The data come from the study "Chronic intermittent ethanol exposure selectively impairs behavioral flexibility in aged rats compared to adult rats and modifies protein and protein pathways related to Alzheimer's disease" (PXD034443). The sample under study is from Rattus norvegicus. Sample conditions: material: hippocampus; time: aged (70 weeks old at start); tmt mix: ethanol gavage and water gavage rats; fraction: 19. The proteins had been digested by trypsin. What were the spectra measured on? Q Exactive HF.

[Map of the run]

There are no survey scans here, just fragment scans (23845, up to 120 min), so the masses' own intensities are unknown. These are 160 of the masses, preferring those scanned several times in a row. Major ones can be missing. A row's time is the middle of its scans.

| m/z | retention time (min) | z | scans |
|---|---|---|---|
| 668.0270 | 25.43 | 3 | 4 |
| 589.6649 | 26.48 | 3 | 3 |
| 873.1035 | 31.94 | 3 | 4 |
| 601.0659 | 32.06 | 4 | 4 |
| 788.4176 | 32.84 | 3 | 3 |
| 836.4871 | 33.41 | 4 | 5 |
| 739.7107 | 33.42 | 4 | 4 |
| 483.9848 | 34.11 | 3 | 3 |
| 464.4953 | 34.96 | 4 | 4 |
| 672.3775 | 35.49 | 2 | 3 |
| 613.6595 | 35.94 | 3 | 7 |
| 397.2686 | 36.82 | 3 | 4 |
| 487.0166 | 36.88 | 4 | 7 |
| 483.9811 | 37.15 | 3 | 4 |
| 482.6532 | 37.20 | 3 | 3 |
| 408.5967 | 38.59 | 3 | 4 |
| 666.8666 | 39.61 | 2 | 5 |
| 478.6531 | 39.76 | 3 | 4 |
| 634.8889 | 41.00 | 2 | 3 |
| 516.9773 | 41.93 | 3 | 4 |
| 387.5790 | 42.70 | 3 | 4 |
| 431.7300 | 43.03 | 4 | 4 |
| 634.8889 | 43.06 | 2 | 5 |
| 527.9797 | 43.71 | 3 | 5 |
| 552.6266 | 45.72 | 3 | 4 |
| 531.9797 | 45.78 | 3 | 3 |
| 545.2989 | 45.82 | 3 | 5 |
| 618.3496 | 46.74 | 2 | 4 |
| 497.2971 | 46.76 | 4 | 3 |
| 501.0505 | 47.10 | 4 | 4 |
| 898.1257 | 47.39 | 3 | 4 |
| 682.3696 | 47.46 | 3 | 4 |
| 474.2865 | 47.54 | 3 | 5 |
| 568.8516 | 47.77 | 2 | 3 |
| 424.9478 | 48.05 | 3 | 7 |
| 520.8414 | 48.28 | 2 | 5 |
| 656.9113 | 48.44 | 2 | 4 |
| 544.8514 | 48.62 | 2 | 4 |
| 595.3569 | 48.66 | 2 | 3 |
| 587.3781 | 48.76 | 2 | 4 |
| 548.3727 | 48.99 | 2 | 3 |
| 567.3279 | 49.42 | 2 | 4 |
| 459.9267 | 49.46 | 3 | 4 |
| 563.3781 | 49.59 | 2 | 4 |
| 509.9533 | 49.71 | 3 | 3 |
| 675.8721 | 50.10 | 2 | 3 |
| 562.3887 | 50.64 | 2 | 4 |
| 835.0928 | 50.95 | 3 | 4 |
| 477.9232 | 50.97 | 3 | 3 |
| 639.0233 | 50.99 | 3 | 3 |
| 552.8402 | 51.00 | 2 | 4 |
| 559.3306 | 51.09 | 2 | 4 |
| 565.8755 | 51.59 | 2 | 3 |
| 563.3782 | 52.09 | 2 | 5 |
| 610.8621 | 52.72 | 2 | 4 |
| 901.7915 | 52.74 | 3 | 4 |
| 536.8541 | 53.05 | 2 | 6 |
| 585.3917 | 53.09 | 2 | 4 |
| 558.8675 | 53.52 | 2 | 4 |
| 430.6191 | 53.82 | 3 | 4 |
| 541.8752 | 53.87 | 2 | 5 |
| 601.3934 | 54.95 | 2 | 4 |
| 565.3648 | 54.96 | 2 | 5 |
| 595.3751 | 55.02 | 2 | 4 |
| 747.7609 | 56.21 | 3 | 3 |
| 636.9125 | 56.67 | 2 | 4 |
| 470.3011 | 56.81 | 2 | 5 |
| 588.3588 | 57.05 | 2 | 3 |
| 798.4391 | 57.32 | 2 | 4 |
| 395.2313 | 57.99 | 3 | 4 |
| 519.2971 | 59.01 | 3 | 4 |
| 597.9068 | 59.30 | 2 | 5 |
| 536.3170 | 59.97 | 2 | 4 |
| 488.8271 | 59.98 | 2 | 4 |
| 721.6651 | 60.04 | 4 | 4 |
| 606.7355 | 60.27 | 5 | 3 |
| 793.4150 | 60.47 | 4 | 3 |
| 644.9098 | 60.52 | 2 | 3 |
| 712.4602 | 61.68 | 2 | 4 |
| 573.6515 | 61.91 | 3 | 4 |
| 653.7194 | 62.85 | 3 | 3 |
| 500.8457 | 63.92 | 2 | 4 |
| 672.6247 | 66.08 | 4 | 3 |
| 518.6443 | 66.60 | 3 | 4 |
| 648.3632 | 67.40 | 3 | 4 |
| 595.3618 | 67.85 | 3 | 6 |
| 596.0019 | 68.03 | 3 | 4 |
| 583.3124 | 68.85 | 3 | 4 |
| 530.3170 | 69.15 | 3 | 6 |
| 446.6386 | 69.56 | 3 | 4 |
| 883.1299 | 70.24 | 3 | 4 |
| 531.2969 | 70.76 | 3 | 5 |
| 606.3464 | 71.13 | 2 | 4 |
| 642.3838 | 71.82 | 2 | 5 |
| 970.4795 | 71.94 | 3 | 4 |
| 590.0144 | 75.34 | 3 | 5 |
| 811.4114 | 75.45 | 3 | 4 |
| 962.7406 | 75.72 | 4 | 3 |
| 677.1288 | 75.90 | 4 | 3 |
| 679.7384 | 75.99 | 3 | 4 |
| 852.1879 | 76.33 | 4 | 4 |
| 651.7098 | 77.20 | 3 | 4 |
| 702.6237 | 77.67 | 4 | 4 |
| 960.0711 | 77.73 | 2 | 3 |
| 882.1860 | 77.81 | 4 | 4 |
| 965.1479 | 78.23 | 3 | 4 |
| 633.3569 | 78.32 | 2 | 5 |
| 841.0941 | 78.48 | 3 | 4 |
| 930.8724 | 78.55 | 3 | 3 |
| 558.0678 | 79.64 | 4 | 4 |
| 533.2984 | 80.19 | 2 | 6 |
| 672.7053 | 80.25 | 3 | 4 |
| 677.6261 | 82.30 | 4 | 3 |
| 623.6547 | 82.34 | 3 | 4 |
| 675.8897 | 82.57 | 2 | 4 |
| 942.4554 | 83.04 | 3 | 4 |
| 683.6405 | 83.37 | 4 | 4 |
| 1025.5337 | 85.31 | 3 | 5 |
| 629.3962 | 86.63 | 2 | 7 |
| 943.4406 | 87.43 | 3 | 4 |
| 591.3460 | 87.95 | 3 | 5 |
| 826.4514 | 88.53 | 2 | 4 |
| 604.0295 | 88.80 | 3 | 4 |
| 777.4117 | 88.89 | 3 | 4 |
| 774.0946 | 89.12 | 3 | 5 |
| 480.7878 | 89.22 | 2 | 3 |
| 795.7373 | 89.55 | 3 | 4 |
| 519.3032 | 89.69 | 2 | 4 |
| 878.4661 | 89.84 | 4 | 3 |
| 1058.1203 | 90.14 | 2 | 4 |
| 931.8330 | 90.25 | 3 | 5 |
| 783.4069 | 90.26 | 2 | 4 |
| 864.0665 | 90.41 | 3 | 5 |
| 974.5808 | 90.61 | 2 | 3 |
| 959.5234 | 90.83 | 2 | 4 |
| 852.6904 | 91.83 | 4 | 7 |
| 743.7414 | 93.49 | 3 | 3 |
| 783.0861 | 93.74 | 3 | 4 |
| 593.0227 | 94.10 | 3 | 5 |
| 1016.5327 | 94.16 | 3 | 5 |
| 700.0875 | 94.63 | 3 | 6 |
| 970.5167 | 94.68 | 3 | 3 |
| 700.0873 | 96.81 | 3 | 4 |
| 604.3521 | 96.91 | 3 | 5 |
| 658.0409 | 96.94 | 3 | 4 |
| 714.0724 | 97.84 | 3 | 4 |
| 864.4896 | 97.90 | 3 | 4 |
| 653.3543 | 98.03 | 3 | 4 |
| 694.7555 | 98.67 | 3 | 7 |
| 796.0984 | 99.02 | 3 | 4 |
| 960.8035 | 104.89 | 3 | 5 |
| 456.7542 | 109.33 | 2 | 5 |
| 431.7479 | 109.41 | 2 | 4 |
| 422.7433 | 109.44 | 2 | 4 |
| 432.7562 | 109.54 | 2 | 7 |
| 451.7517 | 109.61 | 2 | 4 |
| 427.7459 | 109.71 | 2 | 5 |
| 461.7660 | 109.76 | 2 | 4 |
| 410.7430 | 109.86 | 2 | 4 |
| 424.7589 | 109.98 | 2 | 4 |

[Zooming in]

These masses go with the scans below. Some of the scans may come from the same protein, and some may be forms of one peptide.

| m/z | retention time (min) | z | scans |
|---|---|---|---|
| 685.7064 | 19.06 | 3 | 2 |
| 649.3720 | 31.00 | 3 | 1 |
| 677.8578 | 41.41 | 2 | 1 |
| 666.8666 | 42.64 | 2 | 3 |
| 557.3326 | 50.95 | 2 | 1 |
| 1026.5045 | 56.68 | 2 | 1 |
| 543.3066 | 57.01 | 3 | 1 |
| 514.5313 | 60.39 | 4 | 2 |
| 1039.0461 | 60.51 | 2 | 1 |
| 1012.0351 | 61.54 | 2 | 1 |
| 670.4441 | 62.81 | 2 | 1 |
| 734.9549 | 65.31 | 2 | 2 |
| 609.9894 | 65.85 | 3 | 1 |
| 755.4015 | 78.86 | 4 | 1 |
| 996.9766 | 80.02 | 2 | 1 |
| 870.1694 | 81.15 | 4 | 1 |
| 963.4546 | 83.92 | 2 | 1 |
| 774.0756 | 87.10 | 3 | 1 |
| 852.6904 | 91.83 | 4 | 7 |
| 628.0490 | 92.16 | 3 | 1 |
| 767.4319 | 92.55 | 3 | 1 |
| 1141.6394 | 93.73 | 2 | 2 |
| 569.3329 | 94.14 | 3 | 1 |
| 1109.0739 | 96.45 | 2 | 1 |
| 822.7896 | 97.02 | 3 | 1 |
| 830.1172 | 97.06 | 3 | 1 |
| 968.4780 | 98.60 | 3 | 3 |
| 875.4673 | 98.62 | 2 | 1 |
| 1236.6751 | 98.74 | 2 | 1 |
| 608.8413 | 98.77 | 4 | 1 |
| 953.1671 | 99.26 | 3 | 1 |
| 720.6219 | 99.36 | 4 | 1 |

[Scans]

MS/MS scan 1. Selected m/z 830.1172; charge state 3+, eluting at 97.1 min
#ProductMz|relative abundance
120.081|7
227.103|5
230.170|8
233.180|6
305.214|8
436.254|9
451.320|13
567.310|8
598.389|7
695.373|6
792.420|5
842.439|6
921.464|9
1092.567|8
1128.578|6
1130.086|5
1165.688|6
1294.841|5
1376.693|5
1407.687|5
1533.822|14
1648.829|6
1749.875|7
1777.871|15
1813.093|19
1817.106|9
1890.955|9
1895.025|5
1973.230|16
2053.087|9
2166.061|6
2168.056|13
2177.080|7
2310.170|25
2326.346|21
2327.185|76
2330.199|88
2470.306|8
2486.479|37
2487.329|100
Ranked matches: none found

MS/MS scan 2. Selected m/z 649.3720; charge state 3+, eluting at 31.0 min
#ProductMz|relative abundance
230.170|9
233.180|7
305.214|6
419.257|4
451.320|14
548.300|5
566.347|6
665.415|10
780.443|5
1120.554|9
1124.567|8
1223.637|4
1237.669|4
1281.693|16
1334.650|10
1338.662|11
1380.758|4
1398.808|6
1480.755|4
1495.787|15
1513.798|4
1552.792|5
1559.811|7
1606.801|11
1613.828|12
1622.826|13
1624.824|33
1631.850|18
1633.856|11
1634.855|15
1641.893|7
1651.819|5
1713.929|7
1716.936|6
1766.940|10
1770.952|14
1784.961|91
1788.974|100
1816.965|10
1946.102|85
Ranked matches: {"(tmtpro)-NEGK(tmtpro)EDVDK(tmtpro)": "highly likely"}
From: Heat shock 70 kDa protein 4L (Hspa4l, F7F2F3)
Fragment ions: precursor at 1946.102 | b6 at 1281.693 | b8 at 1495.787 | y1 at 451.320 | y3 at 665.415 | intact tag at 305.214 | y7 at 1398.808 | y2 at 566.347 | b2 at 548.300 | y4 at 780.443 | b1 at 419.257 | b7 at 1380.758

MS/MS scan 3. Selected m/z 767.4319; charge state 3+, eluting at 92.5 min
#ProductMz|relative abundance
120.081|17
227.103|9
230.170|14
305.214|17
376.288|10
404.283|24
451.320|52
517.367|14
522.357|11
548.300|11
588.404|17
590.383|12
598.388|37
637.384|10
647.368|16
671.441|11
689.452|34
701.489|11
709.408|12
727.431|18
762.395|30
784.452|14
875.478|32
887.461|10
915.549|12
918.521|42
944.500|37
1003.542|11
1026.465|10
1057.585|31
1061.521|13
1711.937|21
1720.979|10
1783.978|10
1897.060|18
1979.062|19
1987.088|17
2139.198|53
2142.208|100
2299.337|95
Ranked matches: {"(tmtpro)-ALTVPELTQQMFDAK(tmtpro)": "almost certain"}
From: Tubulin beta-4B chain (Tubb4b, Q6P9T8) (or a close relative)
Fragment ions: y1 at 451.320 | b4 at 689.452 | imm F at 120.081 | intact tag at 305.214 | y4 at 784.452 | b6 at 915.549 | b3 at 590.383 | y2 at 522.357 | b4-H2O at 671.441 | y3 at 637.384

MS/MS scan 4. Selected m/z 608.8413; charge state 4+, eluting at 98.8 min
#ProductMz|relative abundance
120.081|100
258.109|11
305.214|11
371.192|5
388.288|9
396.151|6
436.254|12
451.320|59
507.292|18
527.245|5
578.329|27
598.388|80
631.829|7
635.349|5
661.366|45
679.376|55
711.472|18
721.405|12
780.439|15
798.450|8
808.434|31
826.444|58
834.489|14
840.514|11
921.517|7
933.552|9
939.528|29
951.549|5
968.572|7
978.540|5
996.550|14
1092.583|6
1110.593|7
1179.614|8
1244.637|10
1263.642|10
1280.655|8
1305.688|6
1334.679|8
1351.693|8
Ranked matches: {"(tmtpro)-MAATFIGNS(-h2o)TAIQELFK(tmtpro)": "about even", "(tmtpro)-MAATFIGNST(-h2o)AIQELFK(tmtpro)": "about even"}
Same sequence; the site is what is uncertain.
From: a variant or close relative of Tubulin beta-4B chain (Tubb4b, Q6P9T8)
Fragment ions under the best match: imm F at 120.081 | y2 at 598.388 | y1 at 451.320 | b5 at 826.444 | b4 at 679.376 | b4-H2O at 661.366 | b5-H2O at 808.434 | b6 at 939.528 | b3 at 578.329 | b2 at 507.292 | y3 at 711.472 | b7 at 996.550 | b1 at 436.254 | y4 at 840.514 | QE internal at 258.109 | intact tag at 305.214 | b10-NH3 at 1263.642 | b11 at 1351.693 | a5 at 798.450 | b11-NH3 at 1334.679 | b10 at 1280.655 | b9 at 1179.614 | b6-H2O at 921.517 | y5 at 968.572 | b8 at 1110.593 | b8-H2O at 1092.583 | b7-H2O at 978.540 | IQE internal at 371.192 | y5-NH3 at 951.549

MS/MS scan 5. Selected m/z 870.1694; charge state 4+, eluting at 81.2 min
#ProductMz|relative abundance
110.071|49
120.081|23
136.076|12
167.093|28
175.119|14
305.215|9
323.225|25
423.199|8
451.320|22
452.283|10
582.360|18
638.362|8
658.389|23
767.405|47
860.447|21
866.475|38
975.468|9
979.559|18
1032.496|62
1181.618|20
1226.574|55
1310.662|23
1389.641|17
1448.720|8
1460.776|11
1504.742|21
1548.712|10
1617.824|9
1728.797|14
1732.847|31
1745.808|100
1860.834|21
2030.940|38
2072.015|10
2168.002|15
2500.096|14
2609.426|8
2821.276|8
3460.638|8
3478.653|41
Ranked matches: {"(tmtpro)-FWEVISDEHGIDPTGTYH(cam)GDSDLQLER": "highly likely"}
From: Tubulin beta-4B chain (Tubb4b, Q6P9T8)
Fragment ions: y15 at 1745.808 | y9 at 1032.496 | y10 at 1226.574 | imm H at 110.071 | b3 at 767.405 | y18 at 2030.940 | b4 at 866.475 | b12 at 1732.847 | imm F at 120.081 | b8 at 1310.662 | y5 at 658.389 | b10 at 1504.742 | y7 at 860.447 | y16 at 1860.834 | b7 at 1181.618 | b5 at 979.559 | y11 at 1389.641 | y19 at 2168.002 | y1 at 175.119 | y15-NH3 at 1728.797 | imm Y at 136.076 | b1 at 452.283 | intact tag at 305.215 | y8 at 975.468 | b11 at 1617.824 | b2 at 638.362 | HGID internal at 423.199

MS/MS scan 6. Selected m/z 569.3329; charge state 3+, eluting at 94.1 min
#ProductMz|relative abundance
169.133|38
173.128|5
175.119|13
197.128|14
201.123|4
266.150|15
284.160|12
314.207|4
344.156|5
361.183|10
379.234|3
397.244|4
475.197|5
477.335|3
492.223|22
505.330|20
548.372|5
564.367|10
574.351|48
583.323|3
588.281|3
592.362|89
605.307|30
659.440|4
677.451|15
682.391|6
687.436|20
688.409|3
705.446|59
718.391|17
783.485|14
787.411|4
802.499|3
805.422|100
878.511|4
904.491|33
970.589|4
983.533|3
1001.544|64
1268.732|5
Ranked matches: {"(tmtpro)-SLSIPVSLLMGER": "almost certain"}
From: Lysosomal alpha-glucosidase (Gaa, Q6P7A9)
Fragment ions: y7 at 805.422 | b3 at 592.362 | y9 at 1001.544 | b4 at 705.446 | b3-H2O at 574.351 | PV-CO internal at 169.133 | y8 at 904.491 | y5 at 605.307 | y4 at 492.223 | b4-H2O at 687.436 | b2 at 505.330 | y6 at 718.391 | a4 at 677.451 | PVS-H2O internal at 266.150 | PV internal at 197.128 | y1 at 175.119 | PVS internal at 284.160 | y3 at 361.183 | a3 at 564.367 | y3-NH3 at 344.156 | y4-NH3 at 475.197 | LS-CO internal at 173.128 | b7-H2O at 970.589 | LSI internal at 314.207 | LS internal at 201.123 | SIPV internal at 397.244 | y7-H2O at 787.411 | a2 at 477.335 | b5 at 802.499 | y5-NH3 at 588.281 | y9-H2O at 983.533

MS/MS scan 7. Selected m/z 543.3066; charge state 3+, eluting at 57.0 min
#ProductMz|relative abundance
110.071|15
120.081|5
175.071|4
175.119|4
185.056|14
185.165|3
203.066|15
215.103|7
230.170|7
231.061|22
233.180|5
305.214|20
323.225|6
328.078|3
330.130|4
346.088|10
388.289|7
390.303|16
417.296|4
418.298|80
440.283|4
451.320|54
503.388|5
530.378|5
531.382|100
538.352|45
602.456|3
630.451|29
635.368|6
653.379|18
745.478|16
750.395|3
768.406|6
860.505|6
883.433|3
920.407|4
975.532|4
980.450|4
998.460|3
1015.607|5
Ranked matches: {"(tmtpro)-IIVDDDDSK(tmtpro)": "almost certain"}
From: Maspardin (Spg21, A0A8I6AIT6)
Fragment ions: b2 at 531.382 | b1 at 418.298 | y1 at 451.320 | y2 at 538.352 | b3 at 630.451 | DD internal at 231.061 | intact tag at 305.214 | y3 at 653.379 | a1 at 390.303 | b4 at 745.478 | DS internal at 203.066 | DS-H2O internal at 185.056 | DDD internal at 346.088 | VD internal at 215.103 | b5 at 860.505 | y3-H2O at 635.368 | y4 at 768.406 | a2 at 503.388 | b6 at 975.532 | VDD internal at 330.130 | y6-H2O at 980.450 | DS-CO internal at 175.071 | a3 at 602.456 | y4-H2O at 750.395 | y6 at 998.460 | y5 at 883.433

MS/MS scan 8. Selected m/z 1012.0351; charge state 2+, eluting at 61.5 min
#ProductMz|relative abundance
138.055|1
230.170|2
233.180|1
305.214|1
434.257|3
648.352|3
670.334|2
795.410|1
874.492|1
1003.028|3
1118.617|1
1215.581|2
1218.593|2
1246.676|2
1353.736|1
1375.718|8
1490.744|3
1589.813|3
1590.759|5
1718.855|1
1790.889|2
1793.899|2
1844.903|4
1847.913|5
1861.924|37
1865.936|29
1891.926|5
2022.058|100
Ranked matches: unknown

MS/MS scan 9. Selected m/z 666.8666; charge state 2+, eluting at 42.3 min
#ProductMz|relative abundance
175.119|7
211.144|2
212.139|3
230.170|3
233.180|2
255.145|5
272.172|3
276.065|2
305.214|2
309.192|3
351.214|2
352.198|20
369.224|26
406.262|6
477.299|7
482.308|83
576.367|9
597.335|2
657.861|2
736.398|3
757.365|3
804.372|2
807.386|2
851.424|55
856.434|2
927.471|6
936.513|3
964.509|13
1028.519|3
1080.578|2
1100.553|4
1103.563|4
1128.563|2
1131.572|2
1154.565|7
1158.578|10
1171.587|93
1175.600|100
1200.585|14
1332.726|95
Ranked matches: {"(tmtpro)-TAVC(cam)DIPPR": "almost certain"}
From: Tubulin beta-4B chain (Tubb4b, Q6P9T8) (or a close relative)
Fragment ions: precursor at 1332.726 | y4 at 482.308 | b5 at 851.424 | y3 at 369.224 | y3-NH3 at 352.198 | b6 at 964.509 | b3 at 576.367 | y1 at 175.119 | b2 at 477.299 | y8 at 927.471 | b1 at 406.262 | y2-NH3 at 255.145 | y2 at 272.172 | b4 at 736.398 | a6 at 936.513 | y6 at 757.365 | y7 at 856.434 | y5 at 597.335 | intact tag at 305.214 | C(cam)D internal at 276.065 | precursor-H2O^2 at 657.861 | IP internal at 211.144 | y3-H2O at 351.214

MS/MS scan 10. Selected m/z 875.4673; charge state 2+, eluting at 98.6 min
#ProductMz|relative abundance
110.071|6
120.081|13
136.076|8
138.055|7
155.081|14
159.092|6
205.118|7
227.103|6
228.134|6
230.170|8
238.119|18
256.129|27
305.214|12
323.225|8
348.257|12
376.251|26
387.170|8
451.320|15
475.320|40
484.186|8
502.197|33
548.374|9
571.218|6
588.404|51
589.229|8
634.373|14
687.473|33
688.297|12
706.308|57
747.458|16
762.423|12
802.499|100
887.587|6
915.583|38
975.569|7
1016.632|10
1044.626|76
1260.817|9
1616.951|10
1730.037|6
Ranked matches: {"(tmtpro)-AVLVDLEPGTMDSV": "almost certain"}
From: Tubulin beta-4B chain (Tubb4b, Q6P9T8)
Fragment ions: b5 at 802.499 | b7 at 1044.626 | y7 at 706.308 | b3 at 588.404 | b2 at 475.320 | b6 at 915.583 | b4 at 687.473 | PGTMD internal at 502.197 | PGT internal at 256.129 | b1 at 376.251 | PGT-H2O internal at 238.119 | PG internal at 155.081 | y7-H2O at 688.297 | intact tag at 305.214 | a1 at 348.257 | a7 at 1016.632 | PGTM internal at 387.170 | PGTMDS internal at 589.229 | y2 at 205.118 | EP internal at 227.103 | a6 at 887.587

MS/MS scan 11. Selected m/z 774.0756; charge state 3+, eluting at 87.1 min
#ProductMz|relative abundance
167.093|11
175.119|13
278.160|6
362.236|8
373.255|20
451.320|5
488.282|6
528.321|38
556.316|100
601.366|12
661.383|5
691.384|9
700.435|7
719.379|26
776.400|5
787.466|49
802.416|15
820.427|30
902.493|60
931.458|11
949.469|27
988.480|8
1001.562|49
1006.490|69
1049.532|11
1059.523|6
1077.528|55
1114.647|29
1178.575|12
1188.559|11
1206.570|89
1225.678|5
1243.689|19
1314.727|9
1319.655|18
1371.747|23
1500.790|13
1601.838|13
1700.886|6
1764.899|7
Ranked matches: {"(tmtpro)-GH(cam)YTEGAELVDSVLDVVR": "highly likely"}
From: Tubulin beta-4B chain (Tubb4b, Q6P9T8) (or a close relative)
Fragment ions: b2 at 556.316 | b8 at 1206.570 | b6 at 1006.490 | y8 at 902.493 | b7 at 1077.528 | y9 at 1001.562 | y7 at 787.466 | a2 at 528.321 | b4 at 820.427 | y10 at 1114.647 | b5 at 949.469 | b3 at 719.379 | y13 at 1371.747 | y3 at 373.255 | y11 at 1243.689 | b9 at 1319.655 | b4-H2O at 802.416 | y1 at 175.119 | y14 at 1500.790 | y15 at 1601.838 | y5 at 601.366 | a8 at 1178.575 | b8-H2O at 1188.559 | a7 at 1049.532 | b5-H2O at 931.458 | a3 at 691.384 | y12 at 1314.727 | b6-H2O at 988.480 | b1 at 362.236 | y6 at 700.435 | y16 at 1764.899 | y4 at 488.282 | b7-H2O at 1059.523 | y11-H2O at 1225.678

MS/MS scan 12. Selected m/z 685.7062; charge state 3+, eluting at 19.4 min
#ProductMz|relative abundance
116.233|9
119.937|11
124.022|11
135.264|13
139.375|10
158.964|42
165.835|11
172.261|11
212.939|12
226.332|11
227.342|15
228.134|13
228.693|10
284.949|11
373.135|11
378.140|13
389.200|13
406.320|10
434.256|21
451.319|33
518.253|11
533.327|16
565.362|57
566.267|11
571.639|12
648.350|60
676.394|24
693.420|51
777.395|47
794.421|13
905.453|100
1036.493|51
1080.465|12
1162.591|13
Ranked matches: {"(tmtpro)-EVDEQMLNVQNK(tmtpro)": "almost certain"}
From: Tubulin beta-4B chain (Tubb4b, Q6P9T8) (or a close relative)
Fragment ions: b5 at 905.453 | b3 at 648.350 | y2 at 565.362 | y3 at 693.420 | b6 at 1036.493 | b4 at 777.395 | y1 at 451.319 | y3-NH3 at 676.394 | b1 at 434.256 | b2 at 533.327 | LN internal at 228.134 | DEQ internal at 373.135

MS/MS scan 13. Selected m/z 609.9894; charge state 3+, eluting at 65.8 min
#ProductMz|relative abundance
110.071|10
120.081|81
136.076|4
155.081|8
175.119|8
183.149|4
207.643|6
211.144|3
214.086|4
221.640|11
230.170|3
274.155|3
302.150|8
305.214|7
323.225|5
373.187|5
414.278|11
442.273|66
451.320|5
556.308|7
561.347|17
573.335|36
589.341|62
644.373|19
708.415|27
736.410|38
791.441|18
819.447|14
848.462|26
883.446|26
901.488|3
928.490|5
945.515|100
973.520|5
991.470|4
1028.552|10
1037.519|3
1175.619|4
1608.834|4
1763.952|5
Ranked matches: {"(tmtpro)-HFFM(ox)PGFAPLTSR": "almost certain"}
From: Tubulin beta-4B chain (Tubb4b, Q6P9T8) (or a close relative)
Fragment ions: y9 at 945.515 | imm F at 120.081 | b1 at 442.273 | b2 at 589.341 | b3 at 736.410 | y5 at 573.335 | a3 at 708.415 | y8 at 848.462 | b4 at 883.446 | y6 at 644.373 | y7 at 791.441 | a2 at 561.347 | b4-CH4SO at 819.447 | b1^2 at 221.640 | a1 at 414.278 | y10-CH4SO at 1028.552 | imm H at 110.071 | PG internal at 155.081 | PGF internal at 302.150 | y1 at 175.119 | y5-NH3 at 556.308 | intact tag at 305.214 | y9-NH3 at 928.490 | PGFA internal at 373.187 | b6-CH4SO at 973.520 | PL-CO internal at 183.149 | y11-CH4SO at 1175.619 | b6 at 1037.519 | PL internal at 211.144

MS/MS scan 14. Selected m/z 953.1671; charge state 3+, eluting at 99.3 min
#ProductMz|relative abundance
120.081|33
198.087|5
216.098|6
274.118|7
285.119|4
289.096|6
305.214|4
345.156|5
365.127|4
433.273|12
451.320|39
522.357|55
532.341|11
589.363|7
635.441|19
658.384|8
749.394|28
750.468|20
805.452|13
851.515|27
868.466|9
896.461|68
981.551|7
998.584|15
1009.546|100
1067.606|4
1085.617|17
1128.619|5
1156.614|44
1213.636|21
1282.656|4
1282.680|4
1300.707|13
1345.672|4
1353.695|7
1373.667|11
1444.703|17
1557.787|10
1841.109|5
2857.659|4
Ranked matches: {"(tmtpro)-QVGC(cam)FLFGC(cam)AISQSFTDIAK(tmtpro)": "almost certain"}
From: Phospholipid phosphatase 3 (Plpp3, P97544)
Fragment ions: b6 at 1009.546 | b5 at 896.461 | y2 at 522.357 | b7 at 1156.614 | y1 at 451.320 | imm F at 120.081 | b4 at 749.394 | y5 at 851.515 | b8 at 1213.636 | y4 at 750.468 | y3 at 635.441 | y7 at 1085.617 | b10 at 1444.703 | y6 at 998.584 | y9 at 1300.707 | b1 at 433.273 | b9 at 1373.667 | b2 at 532.341 | b11 at 1557.787 | a5 at 868.466 | y6-NH3 at 981.551 | b3 at 589.363 | SQ internal at 216.098 | GC(cam)A internal at 289.096 | a7 at 1128.619 | C(cam)AI internal at 345.156 | SQ-H2O internal at 198.087 | intact tag at 305.214 | GC(cam)F internal at 365.127 | y7-H2O at 1067.606 | a9 at 1345.672

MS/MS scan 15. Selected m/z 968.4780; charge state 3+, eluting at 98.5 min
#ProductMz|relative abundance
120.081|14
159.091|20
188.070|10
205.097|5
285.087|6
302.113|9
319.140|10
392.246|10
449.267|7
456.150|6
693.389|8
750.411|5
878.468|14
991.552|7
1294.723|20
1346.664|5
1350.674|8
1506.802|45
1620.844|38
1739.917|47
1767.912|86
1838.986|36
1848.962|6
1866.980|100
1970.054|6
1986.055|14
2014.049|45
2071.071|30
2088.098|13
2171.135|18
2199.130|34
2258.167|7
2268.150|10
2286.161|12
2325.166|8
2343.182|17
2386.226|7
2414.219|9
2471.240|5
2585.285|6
Ranked matches: {"(tmtpro)-SGPFGQIFRPDNFVFGQSGAGNNW": "almost certain"}
From: Tubulin beta-4B chain (Tubb4b, Q6P9T8) (or a close relative)
Fragment ions: b14 at 1866.980 | b13 at 1767.912 | a13 at 1739.917 | b11 at 1506.802 | b15 at 2014.049 | b12 at 1620.844 | a14 at 1838.986 | b17 at 2199.130 | b16 at 2071.071 | b9 at 1294.723 | imm W at 159.091 | a17 at 2171.135 | b19 at 2343.182 | imm F at 120.081 | a15 at 1986.055 | b6 at 878.468 | b18 at 2286.161 | y2 at 319.140 | b18-H2O at 2268.150 | b1 at 392.246 | y2-NH3 at 302.113 | b20 at 2414.219 | b4 at 693.389 | b19-H2O at 2325.166 | b7 at 991.552 | b2 at 449.267 | a18 at 2258.167 | a20 at 2386.226 | b14-H2O at 1848.962 | b22 at 2585.285 | y1 at 205.097 | b21 at 2471.240 | b5 at 750.411

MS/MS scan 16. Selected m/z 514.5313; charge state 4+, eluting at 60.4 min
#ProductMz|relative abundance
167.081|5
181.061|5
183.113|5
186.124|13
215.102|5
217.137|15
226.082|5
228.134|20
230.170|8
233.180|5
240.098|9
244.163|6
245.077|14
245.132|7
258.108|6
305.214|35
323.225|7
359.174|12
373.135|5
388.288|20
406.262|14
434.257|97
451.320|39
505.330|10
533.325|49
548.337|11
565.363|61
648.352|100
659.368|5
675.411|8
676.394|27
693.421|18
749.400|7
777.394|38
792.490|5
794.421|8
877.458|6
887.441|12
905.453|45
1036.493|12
Same neutral mass as scan 12, at another charge, but 41 min later. Recurring here: that scan's b2, b3, b4, b5, b6, y1, y2 and y3.
Ranked matches: {"(tmtpro)-EVDEQMLNVQNK(tmtpro)": "almost certain"}
From: Tubulin beta-4B chain (Tubb4b, Q6P9T8) (or a close relative)
Fragment ions: b3 at 648.352 | b1 at 434.257 | y2 at 565.363 | b2 at 533.325 | b5 at 905.453 | y1 at 451.320 | b4 at 777.394 | intact tag at 305.214 | y3-NH3 at 676.394 | LN internal at 228.134 | y3 at 693.421 | ML-CO internal at 217.137 | a1 at 406.262 | DE internal at 245.077 | b6 at 1036.493 | MLN internal at 359.174 | b5-H2O at 887.441 | y2-NH3 at 548.337 | a2 at 505.330 | EQ-H2O internal at 240.098 | y3-H2O at 675.411 | a4 at 749.400 | ML internal at 245.132 | a5 at 877.458 | EQ internal at 258.108 | y4 at 792.490 | VD internal at 215.102 | DEQ internal at 373.135

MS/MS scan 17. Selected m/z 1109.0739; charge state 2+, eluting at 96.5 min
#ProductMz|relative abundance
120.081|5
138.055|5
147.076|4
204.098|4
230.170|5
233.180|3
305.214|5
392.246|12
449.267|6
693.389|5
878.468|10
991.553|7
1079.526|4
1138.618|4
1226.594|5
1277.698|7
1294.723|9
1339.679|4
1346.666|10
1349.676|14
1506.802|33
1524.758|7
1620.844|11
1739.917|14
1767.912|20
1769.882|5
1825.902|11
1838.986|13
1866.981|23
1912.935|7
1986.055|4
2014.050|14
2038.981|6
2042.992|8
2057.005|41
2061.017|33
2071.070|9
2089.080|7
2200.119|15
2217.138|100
Compared with scan 15, the neutral mass is about 686.28 Da lighter. The peaks in common include that scan's b7, b9, b11, b12, b13, b14, b15 and b16.
Ranked matches: {"(tmtpro)-SGPFGQIFRPDNFVFGQ": "almost certain"}
From: Tubulin beta-4B chain (Tubb4b, Q6P9T8) (or a close relative)
Fragment ions: precursor at 2217.138 | b11 at 1506.802 | b14 at 1866.981 | b13 at 1767.912 | b15 at 2014.050 | a13 at 1739.917 | a14 at 1838.986 | b1 at 392.246 | b12 at 1620.844 | y16 at 1825.902 | b6 at 878.468 | b16 at 2071.070 | b9 at 1294.723 | b7 at 991.553 | b9-NH3 at 1277.698 | y13 at 1524.758 | b2 at 449.267 | b4 at 693.389 | y10 at 1226.594 | intact tag at 305.214 | imm F at 120.081 | b8 at 1138.618 | a15 at 1986.055 | y9 at 1079.526 | y11 at 1339.679 | y1 at 147.076 | y2 at 204.098

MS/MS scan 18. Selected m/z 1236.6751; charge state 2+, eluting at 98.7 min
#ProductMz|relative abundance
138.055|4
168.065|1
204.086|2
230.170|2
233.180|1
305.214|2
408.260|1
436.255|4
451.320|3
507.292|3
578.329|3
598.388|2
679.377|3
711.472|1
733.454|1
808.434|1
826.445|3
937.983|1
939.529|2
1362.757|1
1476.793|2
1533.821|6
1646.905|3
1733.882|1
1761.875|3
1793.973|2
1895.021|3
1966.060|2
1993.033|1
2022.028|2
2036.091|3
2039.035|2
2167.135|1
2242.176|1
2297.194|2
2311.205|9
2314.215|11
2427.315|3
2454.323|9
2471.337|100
Ranked matches: {"(tmtpro)-MAATFIGNSTAIQELFK(tmtpro) plus a sodium ion in place of a proton (+21.982 Da), site not determined": "highly likely"}
From: a variant or close relative of Tubulin beta-4B chain (Tubb4b, Q6P9T8)
Fragment ions: y11 at 1533.821 | b1 at 436.255 | b14 at 1761.875 | y1 at 451.320 | b2 at 507.292 | b5 at 826.445 | b3 at 578.329 | y12 at 1646.905 | b4 at 679.377 | y14 at 1895.021 | y13 at 1793.973 | b6 at 939.529 | y15 at 1966.060 | b16 at 2022.028 | intact tag at 305.214 | y2 at 598.388 | y10 at 1476.793 | y3 at 711.472 | a1 at 408.260 | b5-H2O at 808.434 | a14 at 1733.882 | y9 at 1362.757

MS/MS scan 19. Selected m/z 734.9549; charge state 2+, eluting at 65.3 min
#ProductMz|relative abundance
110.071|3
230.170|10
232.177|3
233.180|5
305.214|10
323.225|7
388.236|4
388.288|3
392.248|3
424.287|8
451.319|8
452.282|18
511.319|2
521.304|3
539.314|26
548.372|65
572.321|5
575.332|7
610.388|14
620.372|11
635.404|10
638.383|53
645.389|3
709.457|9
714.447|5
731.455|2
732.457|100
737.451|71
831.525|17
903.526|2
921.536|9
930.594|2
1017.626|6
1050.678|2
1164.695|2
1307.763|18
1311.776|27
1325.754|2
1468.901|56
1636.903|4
Ranked matches: {"(tmtpro)-FSVVPSPK(tmtpro)": "almost certain"}
From: Tubulin beta-4B chain (Tubb4b, Q6P9T8) (or a close relative)
Fragment ions: y4 at 732.457 | b4 at 737.451 | y2 at 548.372 | precursor at 1468.901 | b3 at 638.383 | b2 at 539.314 | b1 at 452.282 | y5 at 831.525 | a3 at 610.388 | b3-H2O at 620.372 | intact tag at 305.214 | y3 at 635.404 | b6 at 921.536 | a4 at 709.457 | y1 at 451.319 | a1 at 424.287 | y7 at 1017.626 | y4-H2O at 714.447 | b2-H2O at 521.304 | y6 at 930.594 | a2 at 511.319 | b6-H2O at 903.526

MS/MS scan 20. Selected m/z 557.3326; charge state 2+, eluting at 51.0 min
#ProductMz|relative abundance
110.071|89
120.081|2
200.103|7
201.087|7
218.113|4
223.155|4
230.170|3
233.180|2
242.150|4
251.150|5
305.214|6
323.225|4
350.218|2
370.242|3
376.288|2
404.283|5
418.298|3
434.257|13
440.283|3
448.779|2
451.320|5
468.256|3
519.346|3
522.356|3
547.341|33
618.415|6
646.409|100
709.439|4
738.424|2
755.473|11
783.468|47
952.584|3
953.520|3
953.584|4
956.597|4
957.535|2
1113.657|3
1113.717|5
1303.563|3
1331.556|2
Ranked matches: {"(tmtpro)-EIVHIQA": "about even", "(tmtpro)-EIVHLQA": "about even"}
The sequence fits with Ile and with Leu.
From: Tubulin beta-4B chain (Tubb4b, Q6P9T8) (or a close relative)
Fragment ions under the best match: b3 at 646.409 | imm H at 110.071 | b4 at 783.468 | b2 at 547.341 | b1 at 434.257 | a4 at 755.473 | y2-H2O at 200.103 | y2-NH3 at 201.087 | a3 at 618.415 | intact tag at 305.214 | HI internal at 251.150 | IQ internal at 242.150 | HI-CO internal at 223.155 | y2 at 218.113 | y4 at 468.256 | precursor at 1113.657 | a2 at 519.346 | b5^2 at 448.779 | IVH internal at 350.218

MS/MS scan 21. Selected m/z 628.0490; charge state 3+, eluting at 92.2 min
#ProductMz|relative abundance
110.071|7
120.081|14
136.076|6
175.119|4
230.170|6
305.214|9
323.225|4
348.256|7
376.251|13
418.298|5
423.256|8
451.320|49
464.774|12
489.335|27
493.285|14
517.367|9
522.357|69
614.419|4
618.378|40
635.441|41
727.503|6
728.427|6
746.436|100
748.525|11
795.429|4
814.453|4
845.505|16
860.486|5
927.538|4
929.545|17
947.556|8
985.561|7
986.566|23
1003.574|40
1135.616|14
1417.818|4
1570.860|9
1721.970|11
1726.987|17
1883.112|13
Ranked matches: {"(tmtpro)-AIEQVTGMLLAK(tmtpro)": "almost certain"}
From: Heat shock 70 kDa protein 4L (Hspa4l, F7F2F3)
Fragment ions: b4 at 746.436 | y2 at 522.357 | y1 at 451.320 | y3 at 635.441 | b7 at 1003.574 | b3 at 618.378 | b2 at 489.335 | b5 at 845.505 | b1 at 376.251 | y4 at 748.525 | intact tag at 305.214 | b7-H2O at 985.561 | a1 at 348.256 | b4-H2O at 728.427

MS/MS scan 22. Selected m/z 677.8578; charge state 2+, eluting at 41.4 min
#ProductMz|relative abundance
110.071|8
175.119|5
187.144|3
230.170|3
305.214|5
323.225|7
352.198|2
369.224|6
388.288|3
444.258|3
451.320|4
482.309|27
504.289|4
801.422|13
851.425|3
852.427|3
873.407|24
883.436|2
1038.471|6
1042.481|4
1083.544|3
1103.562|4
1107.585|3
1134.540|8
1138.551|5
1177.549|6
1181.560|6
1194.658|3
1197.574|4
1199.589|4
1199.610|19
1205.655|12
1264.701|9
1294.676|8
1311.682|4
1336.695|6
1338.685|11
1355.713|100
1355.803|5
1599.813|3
Relative to scan 9, this peptide measures about 21.98 Da heavier. Shared peaks include scan 9's y1, y3 and y4. Shifted by that mass: that scan's b5 to 873.407.
Ranked matches: {"(tmtpro)-TAVC(cam)DIPPR with a sodium ion in place of a proton (+21.982 Da) (unlocalised)": "highly likely"}
From: Tubulin beta-4B chain (Tubb4b, Q6P9T8) (or a close relative)
Fragment ions: y4 at 482.309 | b5 at 873.407 | y3 at 369.224 | intact tag at 305.214 | y1 at 175.119 | b7 at 1083.544 | y3-NH3 at 352.198

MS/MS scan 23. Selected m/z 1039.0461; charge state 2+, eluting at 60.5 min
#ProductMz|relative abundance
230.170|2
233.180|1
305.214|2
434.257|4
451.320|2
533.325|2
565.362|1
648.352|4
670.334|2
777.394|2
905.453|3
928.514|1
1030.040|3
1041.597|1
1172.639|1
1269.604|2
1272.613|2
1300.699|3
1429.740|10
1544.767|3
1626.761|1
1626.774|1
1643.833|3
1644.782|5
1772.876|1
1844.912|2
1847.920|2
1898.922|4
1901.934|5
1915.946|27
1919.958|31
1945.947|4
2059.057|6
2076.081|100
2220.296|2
Ranked matches: not identified

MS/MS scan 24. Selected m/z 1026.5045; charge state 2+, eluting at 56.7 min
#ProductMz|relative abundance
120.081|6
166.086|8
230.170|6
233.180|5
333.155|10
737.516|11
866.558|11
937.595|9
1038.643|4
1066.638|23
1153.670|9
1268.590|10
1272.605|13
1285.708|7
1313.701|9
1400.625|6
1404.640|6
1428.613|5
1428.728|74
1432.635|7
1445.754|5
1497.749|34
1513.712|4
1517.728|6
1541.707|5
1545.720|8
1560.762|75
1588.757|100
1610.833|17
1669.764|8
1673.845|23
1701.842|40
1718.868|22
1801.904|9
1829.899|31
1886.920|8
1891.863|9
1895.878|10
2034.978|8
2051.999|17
Ranked matches: {"(tmtpro)-K(tmtpro)EAESC(cam)DC(cam)LQGF": "almost certain"}
From: Tubulin beta-4B chain (Tubb4b, Q6P9T8) (or a close relative)
Fragment ions: b8 at 1588.757 | a8 at 1560.762 | b7 at 1428.728 | b9 at 1701.842 | b10 at 1829.899 | a9 at 1673.845 | b4 at 1066.638 | precursor at 2051.999 | b2 at 866.558 | b1 at 737.516 | y3-H2O at 333.155 | b5 at 1153.670 | b6 at 1313.701 | a10 at 1801.904 | b3 at 937.595 | b11 at 1886.920 | y1 at 166.086 | a6 at 1285.708 | imm F at 120.081 | a4 at 1038.643

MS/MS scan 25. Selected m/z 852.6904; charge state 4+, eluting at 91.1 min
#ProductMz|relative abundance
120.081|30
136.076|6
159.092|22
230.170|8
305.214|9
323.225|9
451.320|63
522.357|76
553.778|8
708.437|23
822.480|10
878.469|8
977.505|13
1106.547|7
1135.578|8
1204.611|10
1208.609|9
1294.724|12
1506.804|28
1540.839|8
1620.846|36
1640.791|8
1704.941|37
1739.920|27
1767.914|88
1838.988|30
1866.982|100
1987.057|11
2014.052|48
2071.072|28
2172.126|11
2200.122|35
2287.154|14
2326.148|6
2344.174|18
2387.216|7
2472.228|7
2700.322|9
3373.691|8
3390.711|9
Against scan 15, this peptide measures about 504.32 Da heavier. The peaks in common include that scan's b6, b9, b11, b12, b13, b14, b15 and b16.
Ranked matches: {"(tmtpro)-SGPFGQIFRPDNFVFGQSGAGN(deam)NWAK(tmtpro)": "more likely than not", "(tmtpro)-SGPFGQIFRPDNFVFGQ(deam)SGAGNNWAK(tmtpro)": "less likely", "(tmtpro)-SGPFGQIFRPDNFVFGQSGAGNN(deam)WAK(tmtpro)": "less likely"}
Same sequence; the site is what is uncertain.
From: Tubulin beta-4B chain (Tubb4b, Q6P9T8) (or a close relative)
Fragment ions under the best match: b14 at 1866.982 | b13 at 1767.914 | y2 at 522.357 | y1 at 451.320 | b15 at 2014.052 | b12 at 1620.846 | imm F at 120.081 | a14 at 1838.988 | b11 at 1506.804 | b16 at 2071.072 | a13 at 1739.920 | y3 at 708.437 | imm W at 159.092 | y6-NH3 at 977.505 | b9 at 1294.724 | y4 at 822.480 | b23 at 2700.322 | intact tag at 305.214 | b6 at 878.469 | y18^2 at 1135.578 | b19-NH3 at 2326.148

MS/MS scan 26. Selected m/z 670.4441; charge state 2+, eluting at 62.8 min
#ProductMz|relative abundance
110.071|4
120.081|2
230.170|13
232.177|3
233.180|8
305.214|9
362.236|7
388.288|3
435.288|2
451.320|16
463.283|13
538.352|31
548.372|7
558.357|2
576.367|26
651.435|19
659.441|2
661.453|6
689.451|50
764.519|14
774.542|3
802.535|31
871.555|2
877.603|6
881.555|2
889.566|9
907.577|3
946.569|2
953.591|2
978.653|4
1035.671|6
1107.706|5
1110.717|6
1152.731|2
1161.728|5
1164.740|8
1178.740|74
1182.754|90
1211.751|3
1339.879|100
Ranked matches: {"(tmtpro)-GTLLISK(tmtpro)": "almost certain"}
From: Tubulin beta-4B chain (Tubb4b, Q6P9T8) (or a close relative)
Fragment ions: precursor at 1339.879 | b4 at 689.451 | b5 at 802.535 | y2 at 538.352 | b3 at 576.367 | y3 at 651.435 | y1 at 451.320 | y4 at 764.519 | b2 at 463.283 | b6 at 889.566 | intact tag at 305.214 | b1 at 362.236 | a3 at 548.372 | y5 at 877.603 | a4 at 661.453 | y6 at 978.653 | a5 at 774.542 | a2 at 435.288 | b3-H2O at 558.357 | b6-H2O at 871.555

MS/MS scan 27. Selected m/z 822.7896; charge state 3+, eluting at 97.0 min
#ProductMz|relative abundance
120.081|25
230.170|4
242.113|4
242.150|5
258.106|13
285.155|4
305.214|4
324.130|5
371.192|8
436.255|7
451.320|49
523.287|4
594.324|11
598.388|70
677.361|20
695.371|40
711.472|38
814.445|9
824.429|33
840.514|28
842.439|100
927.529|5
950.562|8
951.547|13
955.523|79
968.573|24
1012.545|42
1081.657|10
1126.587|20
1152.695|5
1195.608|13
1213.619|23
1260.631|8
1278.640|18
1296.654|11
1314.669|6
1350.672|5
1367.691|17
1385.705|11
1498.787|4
Ranked matches: {"(tmtpro)-MSATFIGNSTAIQELFK(tmtpro)": "highly likely"}
From: Tubulin beta-4B chain (Tubb4b, Q6P9T8) (or a close relative)
Fragment ions: b5 at 842.439 | b6 at 955.523 | y2 at 598.388 | y1 at 451.320 | b7 at 1012.545 | b4 at 695.371 | y3 at 711.472 | b5-H2O at 824.429 | y4 at 840.514 | imm F at 120.081 | y5 at 968.573 | b9 at 1213.619 | b8 at 1126.587 | b4-H2O at 677.361 | b11-H2O at 1367.691 | y5-NH3 at 951.547 | b9-H2O at 1195.608 | QE internal at 258.106 | b3 at 594.324 | b10-H2O at 1296.654 | b11 at 1385.705 | y6 at 1081.657 | a5 at 814.445 | IQE internal at 371.192 | y5-H2O at 950.562 | b1 at 436.255 | b10 at 1314.669 | a6 at 927.529 | IQ internal at 242.150 | y7 at 1152.695 | b2 at 523.287 | b12 at 1498.787 | intact tag at 305.214 | IGN internal at 285.155

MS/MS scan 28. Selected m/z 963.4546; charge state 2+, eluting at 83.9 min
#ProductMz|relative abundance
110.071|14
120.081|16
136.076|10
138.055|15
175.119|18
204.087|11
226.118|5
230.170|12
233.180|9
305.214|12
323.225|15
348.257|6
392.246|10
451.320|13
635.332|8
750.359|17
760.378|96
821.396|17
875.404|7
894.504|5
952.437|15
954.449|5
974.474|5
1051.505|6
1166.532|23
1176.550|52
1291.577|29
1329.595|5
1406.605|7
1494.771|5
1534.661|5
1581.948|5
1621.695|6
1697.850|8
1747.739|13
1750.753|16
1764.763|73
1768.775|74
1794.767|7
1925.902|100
Ranked matches: {"(tmtpro)-SQDDAMVDYFFQR": "almost certain"}
From: Pumilio homolog 1 (Pum1, A6ISP6)
Fragment ions: precursor at 1925.902 | y5 at 760.378 | y9 at 1176.550 | y10 at 1291.577 | b8 at 1166.532 | y1 at 175.119 | b4 at 750.359 | b5 at 821.396 | imm F at 120.081 | b6 at 952.437 | intact tag at 305.214 | imm Y at 136.076 | b1 at 392.246 | b3 at 635.332 | y11 at 1406.605 | y6 at 875.404 | b7 at 1051.505 | precursor-H2O^2 at 954.449 | y7 at 974.474 | b9 at 1329.595 | y12 at 1534.661

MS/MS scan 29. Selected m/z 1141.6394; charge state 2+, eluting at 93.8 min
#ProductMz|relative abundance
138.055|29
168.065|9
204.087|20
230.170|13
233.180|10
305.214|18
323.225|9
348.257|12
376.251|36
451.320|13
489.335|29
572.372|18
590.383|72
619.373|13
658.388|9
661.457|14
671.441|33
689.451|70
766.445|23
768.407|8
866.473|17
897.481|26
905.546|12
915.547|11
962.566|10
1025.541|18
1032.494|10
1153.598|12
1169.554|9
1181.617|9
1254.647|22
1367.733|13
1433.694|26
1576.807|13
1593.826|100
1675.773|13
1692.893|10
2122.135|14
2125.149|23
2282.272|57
Relative to scan 3, this peptide measures about 18.01 Da lighter. Recurring here: that scan's b3, b4, b6 and y1. Moved by the same mass: scan 3's y3 to 619.373, y4 to 766.445.
Ranked matches: {"(tmtpro)-ALTVPELTQQMFD(-h2o)AK(tmtpro)": "highly likely"}
From: Tubulin beta-4B chain (Tubb4b, Q6P9T8) (or a close relative)
Fragment ions: y11 at 1593.826 | b3 at 590.383 | b4 at 689.451 | precursor at 2282.272 | b1 at 376.251 | b4-H2O at 671.441 | b2 at 489.335 | y5 at 897.481 | y4 at 766.445 | y8 at 1254.647 | y6 at 1025.541 | intact tag at 305.214 | b3-H2O at 572.372 | a4 at 661.457 | y1 at 451.320 | y3 at 619.373 | y11-NH3 at 1576.807 | y9 at 1367.733 | y7 at 1153.598 | a1 at 348.257 | b6 at 915.547 | y12 at 1692.893

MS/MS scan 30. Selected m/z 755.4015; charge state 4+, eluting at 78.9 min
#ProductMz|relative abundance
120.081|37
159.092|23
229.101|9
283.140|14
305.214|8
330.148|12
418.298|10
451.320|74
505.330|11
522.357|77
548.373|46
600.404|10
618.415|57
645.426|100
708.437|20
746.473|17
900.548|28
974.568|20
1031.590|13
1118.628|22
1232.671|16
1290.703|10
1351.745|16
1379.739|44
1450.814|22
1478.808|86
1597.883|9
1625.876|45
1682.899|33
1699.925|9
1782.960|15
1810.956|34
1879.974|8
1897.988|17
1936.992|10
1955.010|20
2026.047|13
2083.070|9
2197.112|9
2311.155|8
Ranked matches: {"(tmtpro)-GQIFRPDNFVFGQSGAGNNWAK(tmtpro)": "almost certain"}
From: Tubulin beta-4B chain (Tubb4b, Q6P9T8) (or a close relative)
Fragment ions: b10 at 1478.808 | y2 at 522.357 | y1 at 451.320 | b11 at 1625.876 | b9 at 1379.739 | imm F at 120.081 | b13 at 1810.956 | b12 at 1682.899 | imm W at 159.092 | a10 at 1450.814 | b7 at 1118.628 | b15 at 1955.010 | y3 at 708.437 | b14 at 1897.988 | b8 at 1232.671 | a9 at 1351.745 | a13 at 1782.960 | b16 at 2026.047 | y2-NH3 at 505.330 | b15-H2O at 1936.992 | b17 at 2083.070 | a11 at 1597.883 | b18 at 2197.112 | intact tag at 305.214 | b19 at 2311.155 | b14-H2O at 1879.974

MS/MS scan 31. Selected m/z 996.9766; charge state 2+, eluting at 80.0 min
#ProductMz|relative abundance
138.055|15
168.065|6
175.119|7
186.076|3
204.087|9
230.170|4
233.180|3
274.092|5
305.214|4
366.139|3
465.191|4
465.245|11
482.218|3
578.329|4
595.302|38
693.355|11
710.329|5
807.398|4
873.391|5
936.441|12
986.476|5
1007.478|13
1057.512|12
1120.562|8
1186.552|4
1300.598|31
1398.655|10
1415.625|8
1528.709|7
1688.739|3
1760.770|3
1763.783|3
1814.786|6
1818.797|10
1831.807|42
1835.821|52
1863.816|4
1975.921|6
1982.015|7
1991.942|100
Ranked matches: {"(tmtpro)-C(cam)IDNEALYDIC(cam)FR": "almost certain"}
From: Tubulin beta-4B chain (Tubb4b, Q6P9T8) (or a close relative)
Fragment ions: y4 at 595.302 | y10 at 1300.598 | b6 at 1007.478 | b5 at 936.441 | y8 at 1057.512 | b3 at 693.355 | b1 at 465.245 | b9 at 1398.655 | y11 at 1415.625 | b7 at 1120.562 | y1 at 175.119 | y12 at 1528.709 | y6 at 873.391 | y5 at 710.329 | y7 at 986.476 | intact tag at 305.214 | y9 at 1186.552 | y3-NH3 at 465.191 | b4 at 807.398 | b2 at 578.329 | y3 at 482.218

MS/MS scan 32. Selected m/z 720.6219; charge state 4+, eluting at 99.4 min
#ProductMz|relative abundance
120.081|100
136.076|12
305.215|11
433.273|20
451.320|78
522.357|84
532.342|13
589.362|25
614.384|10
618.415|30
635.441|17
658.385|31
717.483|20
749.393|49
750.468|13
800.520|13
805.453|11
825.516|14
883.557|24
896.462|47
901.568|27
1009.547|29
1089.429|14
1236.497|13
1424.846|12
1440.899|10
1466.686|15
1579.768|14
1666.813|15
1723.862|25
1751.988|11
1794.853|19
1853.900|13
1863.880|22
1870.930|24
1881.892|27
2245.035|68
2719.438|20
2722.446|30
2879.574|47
Ranked matches: unknown

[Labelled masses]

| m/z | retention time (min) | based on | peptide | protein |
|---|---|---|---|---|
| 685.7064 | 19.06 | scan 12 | (tmtpro)-EVDEQMLNVQNK(tmtpro) | Tubb4b (or a close relative) |
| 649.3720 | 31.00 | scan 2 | (tmtpro)-NEGK(tmtpro)EDVDK(tmtpro) | Hspa4l |
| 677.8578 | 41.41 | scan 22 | (tmtpro)-TAVC(cam)DIPPR, carrying a sodium ion in place of a proton (+21.982 Da) at an undetermined site | Tubb4b (or a close relative) |
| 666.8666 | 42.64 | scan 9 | (tmtpro)-TAVC(cam)DIPPR | Tubb4b (or a close relative) |
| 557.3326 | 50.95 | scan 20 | (tmtpro)-EIVHIQA (I or L uncertain) | Tubb4b (or a close relative) |
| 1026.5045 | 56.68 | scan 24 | (tmtpro)-K(tmtpro)EAESC(cam)DC(cam)LQGF | Tubb4b (or a close relative) |
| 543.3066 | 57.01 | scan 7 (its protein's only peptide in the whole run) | (tmtpro)-IIVDDDDSK(tmtpro) | Spg21 (rests on one peptide) |
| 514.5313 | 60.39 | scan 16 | (tmtpro)-EVDEQMLNVQNK(tmtpro) | Tubb4b (or a close relative) |
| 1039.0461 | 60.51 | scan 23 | unassigned | - |
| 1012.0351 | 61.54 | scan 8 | unassigned | - |
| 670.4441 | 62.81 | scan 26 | (tmtpro)-GTLLISK(tmtpro) | Tubb4b (or a close relative) |
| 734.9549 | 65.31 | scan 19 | (tmtpro)-FSVVPSPK(tmtpro) | Tubb4b (or a close relative) |
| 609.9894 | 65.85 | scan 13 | (tmtpro)-HFFM(ox)PGFAPLTSR | Tubb4b (or a close relative) |
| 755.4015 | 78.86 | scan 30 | (tmtpro)-GQIFRPDNFVFGQSGAGNNWAK(tmtpro) | Tubb4b (or a close relative) |
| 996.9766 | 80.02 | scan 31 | (tmtpro)-C(cam)IDNEALYDIC(cam)FR | Tubb4b (or a close relative) |
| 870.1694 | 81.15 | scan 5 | (tmtpro)-FWEVISDEHGIDPTGTYH(cam)GDSDLQLER | Tubb4b |
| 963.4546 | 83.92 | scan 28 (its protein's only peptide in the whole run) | (tmtpro)-SQDDAMVDYFFQR | Pum1 (rests on one peptide) |
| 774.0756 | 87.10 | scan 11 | (tmtpro)-GH(cam)YTEGAELVDSVLDVVR | Tubb4b (or a close relative) |
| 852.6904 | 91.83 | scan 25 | (tmtpro)-SGPFGQIFRPDNFVFGQSGAGN(deam)NWAK(tmtpro) (site uncertain) | Tubb4b (or a close relative) |
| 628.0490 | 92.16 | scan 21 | (tmtpro)-AIEQVTGMLLAK(tmtpro) | Hspa4l |
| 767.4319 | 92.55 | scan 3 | (tmtpro)-ALTVPELTQQMFDAK(tmtpro) | Tubb4b (or a close relative) |
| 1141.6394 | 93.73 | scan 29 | (tmtpro)-ALTVPELTQQMFD(-h2o)AK(tmtpro) | Tubb4b (or a close relative) |
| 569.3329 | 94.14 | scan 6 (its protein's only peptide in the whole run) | (tmtpro)-SLSIPVSLLMGER | Gaa (rests on one peptide) |
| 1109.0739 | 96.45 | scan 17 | (tmtpro)-SGPFGQIFRPDNFVFGQ | Tubb4b (or a close relative) |
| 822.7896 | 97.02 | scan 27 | (tmtpro)-MSATFIGNSTAIQELFK(tmtpro) | Tubb4b (or a close relative) |
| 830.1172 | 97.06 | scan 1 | unassigned | - |
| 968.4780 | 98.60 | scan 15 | (tmtpro)-SGPFGQIFRPDNFVFGQSGAGNNW | Tubb4b (or a close relative) |
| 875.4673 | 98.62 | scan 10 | (tmtpro)-AVLVDLEPGTMDSV | Tubb4b |
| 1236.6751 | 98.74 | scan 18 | (tmtpro)-MAATFIGNSTAIQELFK(tmtpro) + a sodium ion in place of a proton (+21.982 Da) (site open) | a variant or close relative of Tubb4b |
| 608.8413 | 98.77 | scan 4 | (tmtpro)-MAATFIGNS(-h2o)TAIQELFK(tmtpro) (site uncertain) | a variant or close relative of Tubb4b |
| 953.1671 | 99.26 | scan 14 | (tmtpro)-QVGC(cam)FLFGC(cam)AISQSFTDIAK(tmtpro) | Plpp3 |
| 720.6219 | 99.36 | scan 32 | unassigned | - |

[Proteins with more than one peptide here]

- Scans 2 and 21: 2 peptides of Heat shock 70 kDa protein 4L (Hspa4l, F7F2F3). These scans cover residues 292-303 and 698-706 of its 1017 residues.
- Scans 3, 4, 5, 9, 10, 11, 12, 13, 15, 16, 17, 18, 19, 20, 22, 24, 25, 26, 27, 29, 30 and 31: 18 peptides of Tubulin beta-4B chain (Tubb4b, Q6P9T8) or of its close relatives.